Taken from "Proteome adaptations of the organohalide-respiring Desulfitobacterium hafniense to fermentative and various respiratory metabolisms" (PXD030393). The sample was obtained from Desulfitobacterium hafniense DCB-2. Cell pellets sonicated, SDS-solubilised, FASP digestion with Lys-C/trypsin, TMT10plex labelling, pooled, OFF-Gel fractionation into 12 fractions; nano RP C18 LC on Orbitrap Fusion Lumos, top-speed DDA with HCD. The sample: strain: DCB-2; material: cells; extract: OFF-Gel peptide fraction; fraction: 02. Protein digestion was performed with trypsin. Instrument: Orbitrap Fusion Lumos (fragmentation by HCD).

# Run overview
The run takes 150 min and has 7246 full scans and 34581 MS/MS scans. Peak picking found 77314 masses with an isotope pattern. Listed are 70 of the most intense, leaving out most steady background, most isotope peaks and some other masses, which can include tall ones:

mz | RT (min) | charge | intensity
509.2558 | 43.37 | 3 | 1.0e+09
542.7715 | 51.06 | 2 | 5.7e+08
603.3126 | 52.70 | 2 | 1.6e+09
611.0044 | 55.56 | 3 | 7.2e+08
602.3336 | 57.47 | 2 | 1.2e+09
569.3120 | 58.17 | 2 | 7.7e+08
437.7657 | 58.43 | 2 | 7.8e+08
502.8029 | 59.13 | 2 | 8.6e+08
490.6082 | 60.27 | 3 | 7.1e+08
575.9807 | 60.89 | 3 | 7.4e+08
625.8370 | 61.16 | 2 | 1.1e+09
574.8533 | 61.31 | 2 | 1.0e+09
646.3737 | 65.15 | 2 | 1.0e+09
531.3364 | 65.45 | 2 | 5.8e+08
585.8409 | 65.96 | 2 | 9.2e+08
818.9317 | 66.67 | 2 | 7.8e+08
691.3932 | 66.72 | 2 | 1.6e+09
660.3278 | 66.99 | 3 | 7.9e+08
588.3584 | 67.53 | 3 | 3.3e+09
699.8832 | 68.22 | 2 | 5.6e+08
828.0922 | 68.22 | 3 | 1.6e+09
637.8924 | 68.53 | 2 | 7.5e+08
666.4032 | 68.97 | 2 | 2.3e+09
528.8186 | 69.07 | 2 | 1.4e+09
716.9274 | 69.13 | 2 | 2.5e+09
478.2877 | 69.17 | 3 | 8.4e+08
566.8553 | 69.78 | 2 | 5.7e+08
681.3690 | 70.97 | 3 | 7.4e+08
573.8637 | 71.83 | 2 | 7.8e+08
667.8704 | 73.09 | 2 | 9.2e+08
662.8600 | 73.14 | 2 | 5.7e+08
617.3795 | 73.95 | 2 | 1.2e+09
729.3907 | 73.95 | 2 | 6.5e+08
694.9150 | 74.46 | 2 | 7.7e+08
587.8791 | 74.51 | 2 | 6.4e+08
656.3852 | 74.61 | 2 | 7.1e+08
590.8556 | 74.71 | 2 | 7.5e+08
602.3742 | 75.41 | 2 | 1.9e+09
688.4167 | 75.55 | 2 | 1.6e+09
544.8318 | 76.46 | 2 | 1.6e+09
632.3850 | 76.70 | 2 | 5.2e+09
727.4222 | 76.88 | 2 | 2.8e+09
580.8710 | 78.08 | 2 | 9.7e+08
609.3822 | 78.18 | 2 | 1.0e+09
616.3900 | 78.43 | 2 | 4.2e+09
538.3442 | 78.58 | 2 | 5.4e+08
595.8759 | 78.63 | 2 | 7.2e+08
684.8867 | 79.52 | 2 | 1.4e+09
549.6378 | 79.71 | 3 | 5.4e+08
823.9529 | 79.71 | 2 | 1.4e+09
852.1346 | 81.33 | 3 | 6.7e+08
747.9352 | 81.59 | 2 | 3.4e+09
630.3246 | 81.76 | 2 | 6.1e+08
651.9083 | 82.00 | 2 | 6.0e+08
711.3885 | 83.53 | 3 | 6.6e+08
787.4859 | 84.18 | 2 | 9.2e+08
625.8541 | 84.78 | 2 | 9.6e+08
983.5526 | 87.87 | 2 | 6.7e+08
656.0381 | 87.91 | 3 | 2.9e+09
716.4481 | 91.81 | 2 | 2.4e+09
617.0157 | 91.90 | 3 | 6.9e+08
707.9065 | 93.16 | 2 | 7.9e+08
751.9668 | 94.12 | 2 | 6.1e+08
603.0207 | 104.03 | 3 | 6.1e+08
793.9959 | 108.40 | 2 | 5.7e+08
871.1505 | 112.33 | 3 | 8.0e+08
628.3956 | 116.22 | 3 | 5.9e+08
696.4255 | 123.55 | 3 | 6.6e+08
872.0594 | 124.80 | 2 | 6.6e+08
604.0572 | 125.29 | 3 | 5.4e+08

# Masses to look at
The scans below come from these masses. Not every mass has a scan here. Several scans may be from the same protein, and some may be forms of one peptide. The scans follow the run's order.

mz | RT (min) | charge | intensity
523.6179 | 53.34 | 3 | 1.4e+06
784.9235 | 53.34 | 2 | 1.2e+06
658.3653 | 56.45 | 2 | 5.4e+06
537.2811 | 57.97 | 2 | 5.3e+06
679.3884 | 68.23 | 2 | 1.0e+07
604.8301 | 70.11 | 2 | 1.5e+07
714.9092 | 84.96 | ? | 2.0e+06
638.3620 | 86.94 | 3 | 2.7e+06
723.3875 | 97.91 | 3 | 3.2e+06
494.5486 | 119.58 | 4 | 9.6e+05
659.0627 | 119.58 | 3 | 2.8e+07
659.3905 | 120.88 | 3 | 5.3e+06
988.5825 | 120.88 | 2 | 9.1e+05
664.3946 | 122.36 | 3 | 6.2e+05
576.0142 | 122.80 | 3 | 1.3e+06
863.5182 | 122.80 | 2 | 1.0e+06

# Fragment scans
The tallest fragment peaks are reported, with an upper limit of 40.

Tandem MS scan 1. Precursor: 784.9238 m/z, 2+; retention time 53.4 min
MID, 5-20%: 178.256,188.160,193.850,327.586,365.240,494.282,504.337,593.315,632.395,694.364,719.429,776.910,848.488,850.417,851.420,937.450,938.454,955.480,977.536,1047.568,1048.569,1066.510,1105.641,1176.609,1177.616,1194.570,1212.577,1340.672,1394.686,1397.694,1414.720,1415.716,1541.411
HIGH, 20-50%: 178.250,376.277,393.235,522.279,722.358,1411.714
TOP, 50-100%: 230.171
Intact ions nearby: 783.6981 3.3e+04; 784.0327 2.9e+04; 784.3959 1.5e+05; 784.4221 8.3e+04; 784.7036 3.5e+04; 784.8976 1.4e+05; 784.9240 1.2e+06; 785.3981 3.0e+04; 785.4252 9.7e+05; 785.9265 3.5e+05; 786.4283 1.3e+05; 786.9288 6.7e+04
What each peak is: y1 at 376.28, y2 at 504.34, y3 at 632.40, y4 at 719.43, y7 at 1047.57, y8 at 1176.61, b1 at 393.24, b2 at 522.28, b3 at 593.32, b4 at 722.36, b5 at 850.42, b6 at 937.45, a1 at 365.24, a2 at 494.28, a4 at 694.36, whole tag at 230.17
Sequence: (tmt)-YEAEQSQQK(tmt) - 99%

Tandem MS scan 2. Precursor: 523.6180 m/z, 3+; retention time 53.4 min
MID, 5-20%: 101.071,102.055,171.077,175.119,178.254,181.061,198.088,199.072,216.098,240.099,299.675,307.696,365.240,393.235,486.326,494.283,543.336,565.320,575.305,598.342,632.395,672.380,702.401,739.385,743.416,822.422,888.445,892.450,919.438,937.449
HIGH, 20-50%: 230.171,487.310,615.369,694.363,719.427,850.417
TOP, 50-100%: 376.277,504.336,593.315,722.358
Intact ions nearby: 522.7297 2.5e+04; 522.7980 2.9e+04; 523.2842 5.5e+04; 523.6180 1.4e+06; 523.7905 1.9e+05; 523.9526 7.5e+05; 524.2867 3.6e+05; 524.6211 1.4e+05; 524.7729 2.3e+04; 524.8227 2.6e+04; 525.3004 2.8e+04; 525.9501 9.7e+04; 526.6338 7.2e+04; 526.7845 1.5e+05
Same neutral mass as scan 1, at another charge and at about the same time. Recurring here: that scan's b3, b4, b5, b6, y1, y2, y3 and y4.
What each peak is: y1 at 376.28, y2 at 504.34, y3 at 632.40, y4 at 719.43, b1 at 393.24, b3 at 593.32, b4 at 722.36, b5 at 850.42, b6 at 937.45, y2-H2O at 486.33, y2-NH3 at 487.31, y3-NH3 at 615.37, y4-NH3 at 702.40, b3-H2O at 575.31, b6-H2O at 919.44, a1 at 365.24, a2 at 494.28, a3 at 565.32, a4 at 694.36, a5 at 822.42, int QS-H2O at 198.09, int QS at 216.10, immonium Q at 101.07, immonium E at 102.06, whole tag at 230.17
Sequence: (tmt)-YEAEQSQQK(tmt) - 99%

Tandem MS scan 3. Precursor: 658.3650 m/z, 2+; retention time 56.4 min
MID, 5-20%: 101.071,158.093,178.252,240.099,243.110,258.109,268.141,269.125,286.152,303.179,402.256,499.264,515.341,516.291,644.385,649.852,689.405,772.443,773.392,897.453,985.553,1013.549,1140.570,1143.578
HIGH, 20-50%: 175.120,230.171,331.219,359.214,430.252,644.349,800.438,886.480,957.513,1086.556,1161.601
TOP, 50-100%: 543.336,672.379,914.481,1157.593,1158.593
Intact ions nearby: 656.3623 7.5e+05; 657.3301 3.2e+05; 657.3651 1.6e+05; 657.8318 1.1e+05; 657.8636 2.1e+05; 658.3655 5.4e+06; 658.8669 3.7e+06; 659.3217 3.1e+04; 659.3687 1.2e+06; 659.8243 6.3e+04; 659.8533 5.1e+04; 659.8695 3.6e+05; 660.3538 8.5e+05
What each peak is: y1 at 175.12, y2 at 303.18, y4 at 516.29, y5 at 644.35, y6 at 773.39, y7 at 886.48, y8 at 957.51, b1 at 359.21, b2 at 430.25, b3 at 543.34, b4 at 672.38, b5 at 800.44, b6 at 914.48, b7 at 1013.55, y1-NH3 at 158.09, y2-NH3 at 286.15, y4-NH3 at 499.26, b6-NH3 at 897.45, a1 at 331.22, a2 at 402.26, a3 at 515.34, a4 at 644.39, a5 at 772.44, a7 at 985.55, precursor-NH3 2+ at 649.85, int EQ-H2O at 240.10, int QN at 243.11, int EQ at 258.11, immonium Q at 101.07, whole tag at 230.17
Sequence: (tmt)-EALEQNVQR - 99%

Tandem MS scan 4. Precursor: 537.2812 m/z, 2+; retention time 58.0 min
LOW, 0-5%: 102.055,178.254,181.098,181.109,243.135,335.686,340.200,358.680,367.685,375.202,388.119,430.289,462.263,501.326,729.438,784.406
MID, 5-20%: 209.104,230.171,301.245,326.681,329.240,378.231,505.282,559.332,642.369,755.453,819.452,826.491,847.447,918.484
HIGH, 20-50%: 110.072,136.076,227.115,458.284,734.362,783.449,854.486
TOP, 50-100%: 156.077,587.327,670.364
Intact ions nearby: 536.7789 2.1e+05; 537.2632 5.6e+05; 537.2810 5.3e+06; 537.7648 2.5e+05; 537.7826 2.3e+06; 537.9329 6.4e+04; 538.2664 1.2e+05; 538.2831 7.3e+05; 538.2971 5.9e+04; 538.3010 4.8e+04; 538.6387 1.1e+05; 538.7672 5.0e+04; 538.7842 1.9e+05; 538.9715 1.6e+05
What each peak is: y1 at 156.08, y2 at 227.12, y3 at 340.20, b1 at 329.24, b2 at 458.28, b3 at 587.33, b4 at 734.36, b5 at 847.45, b6 at 918.48, y2-H2O at 209.10, b4-CH4SO at 670.36, b5-CH4SO at 783.45, b6-CH4SO at 854.49, a1 at 301.25, a2 at 430.29, a3 at 559.33, a5 at 819.45, precursor-CH4SO 2+ at 505.28, immonium E at 102.06, immonium H at 110.07, whole tag at 230.17
Sequence: (tmt)-VEEM(ox)IAH - 99%

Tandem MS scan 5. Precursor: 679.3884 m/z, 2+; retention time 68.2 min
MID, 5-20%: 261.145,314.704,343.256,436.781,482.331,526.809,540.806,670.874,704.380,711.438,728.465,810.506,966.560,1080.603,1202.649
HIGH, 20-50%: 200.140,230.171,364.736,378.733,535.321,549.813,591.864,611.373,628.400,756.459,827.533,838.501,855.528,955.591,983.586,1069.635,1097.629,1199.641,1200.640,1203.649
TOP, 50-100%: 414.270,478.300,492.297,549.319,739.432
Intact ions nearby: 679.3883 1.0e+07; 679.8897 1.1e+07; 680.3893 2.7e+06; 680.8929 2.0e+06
What each peak is: y2 at 261.15, b1 at 343.26, b3 at 628.40, b4 at 756.46, b4 2+ at 378.73, b5 at 855.53, b6 at 983.59, b6 2+ at 492.30, b7 at 1097.63, b7 2+ at 549.32, b2-NH3 at 482.33, b3-NH3 at 611.37, b4-NH3 at 739.43, b5-NH3 at 838.50, b6-NH3 at 966.56, b7-NH3 at 1080.60, b7-NH3 2+ at 540.81, a4 at 728.47, a5 at 827.53, a6 at 955.59, a7 at 1069.64, precursor-NH3 2+ at 670.87, whole tag at 230.17
Sequence: (tmt)-IREQVQNLE - 99%

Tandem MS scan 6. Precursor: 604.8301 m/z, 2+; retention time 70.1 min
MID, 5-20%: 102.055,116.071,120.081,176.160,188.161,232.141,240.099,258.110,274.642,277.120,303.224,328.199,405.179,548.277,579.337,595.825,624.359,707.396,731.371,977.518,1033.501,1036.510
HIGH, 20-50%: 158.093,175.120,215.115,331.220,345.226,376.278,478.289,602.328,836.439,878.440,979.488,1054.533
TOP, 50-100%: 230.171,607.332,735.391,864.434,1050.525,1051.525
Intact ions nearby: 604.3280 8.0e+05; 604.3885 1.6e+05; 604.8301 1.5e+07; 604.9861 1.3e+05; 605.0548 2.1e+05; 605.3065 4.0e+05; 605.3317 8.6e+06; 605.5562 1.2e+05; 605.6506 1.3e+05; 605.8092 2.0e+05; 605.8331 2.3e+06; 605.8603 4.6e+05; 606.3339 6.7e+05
What each peak is: y1 at 175.12, y2 at 232.14, y3 at 345.23, y5 at 602.33, y6 at 731.37, y7 at 878.44, b1 at 331.22, b2 at 478.29, b3 at 607.33, b4 at 735.39, b5 at 864.43, b6 at 977.52, y1-NH3 at 158.09, y2-NH3 at 215.12, y3-NH3 at 328.20, a1 at 303.22, a3 at 579.34, a4 at 707.40, a5 at 836.44, precursor-H2O 2+ at 595.83, int EQ-H2O at 240.10, int EQ at 258.11, int FE at 277.12, int FEQ at 405.18, immonium E at 102.06, immonium F at 120.08, whole tag at 230.17
Sequence: (tmt)-TFEQELGR - 99%

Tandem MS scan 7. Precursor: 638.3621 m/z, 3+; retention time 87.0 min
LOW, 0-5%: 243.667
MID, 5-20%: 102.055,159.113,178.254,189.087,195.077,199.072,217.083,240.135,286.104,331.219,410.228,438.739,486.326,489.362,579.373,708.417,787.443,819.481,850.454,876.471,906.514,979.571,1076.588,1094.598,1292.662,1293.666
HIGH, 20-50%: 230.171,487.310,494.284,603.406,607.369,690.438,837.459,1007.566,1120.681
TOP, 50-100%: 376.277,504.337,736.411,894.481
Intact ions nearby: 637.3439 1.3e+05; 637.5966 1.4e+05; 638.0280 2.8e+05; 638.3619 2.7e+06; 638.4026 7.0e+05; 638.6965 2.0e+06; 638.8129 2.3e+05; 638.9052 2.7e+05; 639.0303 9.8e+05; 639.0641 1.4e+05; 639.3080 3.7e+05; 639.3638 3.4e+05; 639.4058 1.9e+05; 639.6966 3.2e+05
What each peak is: y1 at 376.28, y2 at 504.34, y3 at 603.41, y4 at 690.44, y5 at 819.48, y6 at 906.51, b1 at 331.22, b2 at 494.28, b3 at 607.37, b4 at 736.41, b5 at 837.46, b6 at 894.48, b7 at 1007.57, b8 at 1094.60, y2-H2O at 486.33, y2-NH3 at 487.31, b6-H2O at 876.47, b8-H2O at 1076.59, b10-H2O at 1292.66, a3 at 579.37, a4 at 708.42, a7 at 979.57, int SE-CO at 189.09, int SE-H2O at 199.07, int SE at 217.08, immonium E at 102.06, whole tag at 230.17, b10-H2O isotope at 1293.67
Sequence: (tmt)-TYLETGLSESVQK(tmt) - 99%

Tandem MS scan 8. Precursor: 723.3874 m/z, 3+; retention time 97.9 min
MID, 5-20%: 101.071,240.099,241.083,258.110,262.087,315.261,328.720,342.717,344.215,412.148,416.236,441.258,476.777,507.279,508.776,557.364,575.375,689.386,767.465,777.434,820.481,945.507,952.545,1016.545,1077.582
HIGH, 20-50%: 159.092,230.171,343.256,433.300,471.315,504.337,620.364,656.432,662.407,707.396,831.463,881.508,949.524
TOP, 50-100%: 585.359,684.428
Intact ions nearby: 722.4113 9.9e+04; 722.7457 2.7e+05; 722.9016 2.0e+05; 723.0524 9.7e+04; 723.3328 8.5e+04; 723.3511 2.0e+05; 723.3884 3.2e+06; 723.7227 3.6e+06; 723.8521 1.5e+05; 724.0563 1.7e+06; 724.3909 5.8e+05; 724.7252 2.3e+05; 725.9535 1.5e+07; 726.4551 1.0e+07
What each peak is: y2 at 433.30, y3 at 504.34, y4 at 575.38, y5 at 662.41, y6 at 777.43, b1 at 344.22, b2 at 507.28, b3 at 620.36, b4 at 707.40, b5 at 820.48, b6 at 949.52, b7 at 1077.58, y4-H2O at 557.36, y7-H2O at 945.51, b4-H2O at 689.39, immonium Q at 101.07, immonium W at 159.09, whole tag at 230.17
Sequence: (tmt)-NYLSLEQQWDSAAGK(tmt) - 99%

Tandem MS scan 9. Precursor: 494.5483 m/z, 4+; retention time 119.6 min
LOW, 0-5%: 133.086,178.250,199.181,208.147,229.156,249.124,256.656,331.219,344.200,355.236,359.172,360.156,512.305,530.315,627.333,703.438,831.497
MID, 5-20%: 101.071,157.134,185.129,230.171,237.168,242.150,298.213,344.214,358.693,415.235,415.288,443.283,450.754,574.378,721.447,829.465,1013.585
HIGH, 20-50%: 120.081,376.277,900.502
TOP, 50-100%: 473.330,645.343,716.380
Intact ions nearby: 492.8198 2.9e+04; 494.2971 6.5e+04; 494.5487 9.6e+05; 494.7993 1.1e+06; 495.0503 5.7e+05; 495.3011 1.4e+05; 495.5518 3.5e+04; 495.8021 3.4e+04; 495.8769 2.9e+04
What each peak is: y1 at 376.28, y2 at 473.33, y2 2+ at 237.17, y3 at 574.38, y4 at 721.45, b1 at 344.21, b2 at 443.28, b3 at 530.32, b4 at 645.34, b5 at 716.38, b6 at 829.47, b7 at 900.50, b8 at 1013.59, y4-H2O at 703.44, y5-H2O at 831.50, b3-H2O at 512.31, b4-H2O at 627.33, a2 at 415.29, int AL-CO at 157.13, int AL at 185.13, int LQ at 242.15, int FT at 249.12, int LAI at 298.21, int ILQ at 355.24, immonium Q at 101.07, immonium F at 120.08, whole tag at 230.17
Sequence: (tmt)-NVSDALAILQFTPK(tmt) - 99%

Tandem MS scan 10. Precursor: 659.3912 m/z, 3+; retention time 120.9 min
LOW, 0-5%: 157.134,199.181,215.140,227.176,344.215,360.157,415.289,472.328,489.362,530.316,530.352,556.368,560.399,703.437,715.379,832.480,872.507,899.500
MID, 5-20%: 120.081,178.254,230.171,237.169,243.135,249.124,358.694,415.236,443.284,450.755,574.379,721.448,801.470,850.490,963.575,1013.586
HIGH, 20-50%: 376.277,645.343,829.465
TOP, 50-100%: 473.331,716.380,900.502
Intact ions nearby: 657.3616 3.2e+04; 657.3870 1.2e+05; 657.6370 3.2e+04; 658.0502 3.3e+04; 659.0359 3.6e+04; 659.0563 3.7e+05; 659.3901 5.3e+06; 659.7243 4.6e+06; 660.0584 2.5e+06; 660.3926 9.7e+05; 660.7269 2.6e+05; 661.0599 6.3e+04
Against scan 9, the neutral mass is about 0.99 Da heavier. Shared peaks include scan 9's b6, b7, b8, y1, y2, y2 2+, y3 and y4.
What each peak is: y1 at 376.28, y2 at 473.33, y2 2+ at 237.17, y3 at 574.38, y4 at 721.45, y5 at 850.49, y6 at 963.58, b1 at 344.22, b2 at 443.28, b3 at 530.32, b4 at 645.34, b5 at 716.38, b6 at 829.47, b7 at 900.50, b8 at 1013.59, y3-H2O at 556.37, y4-H2O at 703.44, y5-H2O at 832.48, a2 at 415.29, a6 at 801.47, a7 at 872.51, int IL-CO at 199.18, int LQ(deam)-CO at 215.14, int IL at 227.18, int LQ(deam) at 243.14, int FT at 249.12, immonium F at 120.08, whole tag at 230.17
Sequence: (tmt)-NVSDALAILQ(deam)FTPK(tmt) - 99%

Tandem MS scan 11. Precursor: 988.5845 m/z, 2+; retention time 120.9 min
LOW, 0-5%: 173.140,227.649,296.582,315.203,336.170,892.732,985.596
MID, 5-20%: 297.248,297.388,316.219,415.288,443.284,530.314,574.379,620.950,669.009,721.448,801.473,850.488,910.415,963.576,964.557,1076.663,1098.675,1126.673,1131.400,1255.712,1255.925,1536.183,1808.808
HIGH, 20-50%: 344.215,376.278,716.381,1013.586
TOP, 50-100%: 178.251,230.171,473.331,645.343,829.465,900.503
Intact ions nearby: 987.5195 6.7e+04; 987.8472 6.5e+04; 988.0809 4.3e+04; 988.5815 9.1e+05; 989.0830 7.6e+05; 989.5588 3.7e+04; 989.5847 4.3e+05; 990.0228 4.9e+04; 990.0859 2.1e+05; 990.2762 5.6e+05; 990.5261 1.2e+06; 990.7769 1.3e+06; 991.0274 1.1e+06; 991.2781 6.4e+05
The same neutral mass as scan 10, at another charge and at about the same time. Recurring here: scan 10's b7, b8, y1, y2, y3, y4, y5 and y6.
What each peak is: y1 at 376.28, y2 at 473.33, y3 at 574.38, y4 at 721.45, y5 at 850.49, y6 at 963.58, y7 at 1076.66, b1 at 344.22, b2 at 443.28, b3 at 530.31, b4 at 645.34, b5 at 716.38, b6 at 829.47, b7 at 900.50, b8 at 1013.59, b9 at 1126.67, b10 at 1255.71, a1 at 316.22, a2 at 415.29, a6 at 801.47, a8 at 985.60, a9 at 1098.68, whole tag at 230.17
Sequence: (tmt)-NVSDALAILQ(deam)FTPK(tmt) - 99%

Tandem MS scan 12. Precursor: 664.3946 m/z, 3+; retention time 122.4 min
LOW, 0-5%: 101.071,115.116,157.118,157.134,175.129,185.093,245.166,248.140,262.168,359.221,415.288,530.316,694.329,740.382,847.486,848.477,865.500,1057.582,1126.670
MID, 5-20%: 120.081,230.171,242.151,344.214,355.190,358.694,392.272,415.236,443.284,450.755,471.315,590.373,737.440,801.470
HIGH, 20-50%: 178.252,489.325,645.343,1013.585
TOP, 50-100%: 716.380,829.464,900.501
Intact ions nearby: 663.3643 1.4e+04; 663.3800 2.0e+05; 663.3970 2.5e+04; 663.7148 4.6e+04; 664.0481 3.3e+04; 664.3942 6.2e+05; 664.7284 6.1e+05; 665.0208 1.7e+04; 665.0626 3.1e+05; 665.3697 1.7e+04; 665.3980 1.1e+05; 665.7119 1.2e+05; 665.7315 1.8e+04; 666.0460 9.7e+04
Compared with scan 9, this peptide measures about 16.00 Da heavier. Recurring here: that scan's b1, b2, b3, b4, b5, b6, b7 and b8. Moved by the same mass, divided by the ion's charge: scan 9's y2 to 489.33, y2 2+ to 245.17, y3 to 590.37, y4 to 737.44.
What each peak is: y2 at 489.33, y2 2+ at 245.17, y3 at 590.37, y4 at 737.44, y5 at 865.50, b1 at 344.21, b2 at 443.28, b3 at 530.32, b4 at 645.34, b5 at 716.38, b6 at 829.46, b7 at 900.50, b8 at 1013.59, b9 at 1126.67, y2-H2O at 471.32, y5-H2O at 847.49, y5-NH3 at 848.48, a2 at 415.29, a6 at 801.47, int LQ at 242.15, immonium Q at 101.07, immonium F at 120.08, whole tag at 230.17
Sequence: (tmt)-NVSDALAILQFTP(ox)K(tmt) - 90%

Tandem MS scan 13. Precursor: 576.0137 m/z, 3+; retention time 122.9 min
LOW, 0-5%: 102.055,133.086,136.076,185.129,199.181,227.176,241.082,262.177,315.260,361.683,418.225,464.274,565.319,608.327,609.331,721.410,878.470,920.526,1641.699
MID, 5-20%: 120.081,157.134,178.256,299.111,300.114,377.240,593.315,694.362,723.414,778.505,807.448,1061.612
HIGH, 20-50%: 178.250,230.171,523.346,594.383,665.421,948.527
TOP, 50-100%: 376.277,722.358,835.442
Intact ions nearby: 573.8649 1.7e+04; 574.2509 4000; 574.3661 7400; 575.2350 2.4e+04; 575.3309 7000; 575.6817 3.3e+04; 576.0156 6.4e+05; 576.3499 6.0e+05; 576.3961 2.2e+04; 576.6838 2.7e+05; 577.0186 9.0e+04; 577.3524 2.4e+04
What each peak is: y1 at 376.28, y2 at 523.35, y2 2+ at 262.18, y3 at 594.38, y4 at 665.42, y5 at 778.51, b1 at 377.24, b2 at 464.27, b3 at 593.32, b4 at 722.36, b5 at 835.44, b6 at 948.53, b7 at 1061.61, a3 at 565.32, a4 at 694.36, a5 at 807.45, a6 at 920.53, int LA-CO at 157.13, int LA at 185.13, int LI-CO at 199.18, int LI at 227.18, immonium E at 102.06, immonium F at 120.08, whole tag at 230.17
Sequence: (tmt)-FSEELILAAFK(tmt) - 99%

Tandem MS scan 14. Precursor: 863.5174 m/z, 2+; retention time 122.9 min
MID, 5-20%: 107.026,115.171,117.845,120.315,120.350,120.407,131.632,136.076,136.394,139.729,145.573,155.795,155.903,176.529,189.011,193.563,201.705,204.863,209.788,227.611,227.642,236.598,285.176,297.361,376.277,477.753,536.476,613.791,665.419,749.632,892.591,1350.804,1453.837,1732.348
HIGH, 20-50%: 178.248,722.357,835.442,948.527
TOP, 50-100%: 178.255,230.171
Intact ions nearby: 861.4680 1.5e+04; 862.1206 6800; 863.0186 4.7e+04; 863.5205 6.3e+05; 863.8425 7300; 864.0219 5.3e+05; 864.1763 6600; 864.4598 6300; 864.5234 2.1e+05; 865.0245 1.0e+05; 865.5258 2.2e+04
Same neutral mass as scan 13, at another charge and at about the same time. The peaks in common include that scan's b4, b5, b6, y1 and y4.
What each peak is: y1 at 376.28, y4 at 665.42, b4 at 722.36, b5 at 835.44, b6 at 948.53, whole tag at 230.17
Sequence: (tmt)-FSEELILAAFK(tmt) - 99%

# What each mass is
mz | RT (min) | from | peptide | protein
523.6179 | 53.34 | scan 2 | (tmt)-YEAEQSQQK(tmt) | Primosome, DnaD subunit (B8FX91)
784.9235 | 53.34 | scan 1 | (tmt)-YEAEQSQQK(tmt) | Primosome, DnaD subunit (B8FX91)
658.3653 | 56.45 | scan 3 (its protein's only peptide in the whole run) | (tmt)-EALEQNVQR | Aminotransferase class IV (B8FVP5) (rests on one peptide)
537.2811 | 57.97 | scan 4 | (tmt)-VEEM(ox)IAH | Primosome, DnaD subunit (B8FX91)
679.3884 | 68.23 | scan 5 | (tmt)-IREQVQNLE | YicC family protein (B8FSC4)
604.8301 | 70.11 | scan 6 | (tmt)-TFEQELGR | Primosome, DnaD subunit (B8FX91)
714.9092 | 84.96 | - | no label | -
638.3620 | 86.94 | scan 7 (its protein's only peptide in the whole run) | (tmt)-TYLETGLSESVQK(tmt) | HTH cro/C1-type domain-containing protein (B8G0K6) (rests on one peptide)
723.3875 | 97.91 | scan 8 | (tmt)-NYLSLEQQWDSAAGK(tmt) | Primosome, DnaD subunit (B8FX91)
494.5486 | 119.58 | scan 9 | (tmt)-NVSDALAILQFTPK(tmt) | rplV
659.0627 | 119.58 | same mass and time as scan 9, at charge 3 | (tmt)-NVSDALAILQFTPK(tmt) | rplV
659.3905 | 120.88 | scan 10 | (tmt)-NVSDALAILQ(deam)FTPK(tmt) | rplV
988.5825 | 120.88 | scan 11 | (tmt)-NVSDALAILQ(deam)FTPK(tmt) | rplV
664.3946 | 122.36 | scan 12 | (tmt)-NVSDALAILQFTP(ox)K(tmt) | rplV
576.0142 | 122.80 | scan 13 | (tmt)-FSEELILAAFK(tmt) | Primosome, DnaD subunit (B8FX91)
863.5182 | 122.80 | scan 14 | (tmt)-FSEELILAAFK(tmt) | Primosome, DnaD subunit (B8FX91)

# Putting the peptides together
- Scans 1, 2, 4, 6, 8, 13 and 14: 5 peptides of Primosome, DnaD subunit (Dhaf_2786, B8FX91). These scans cover residues 72-78, 83-97, 123-131, 153-160 and 178-188 of its 258 residues.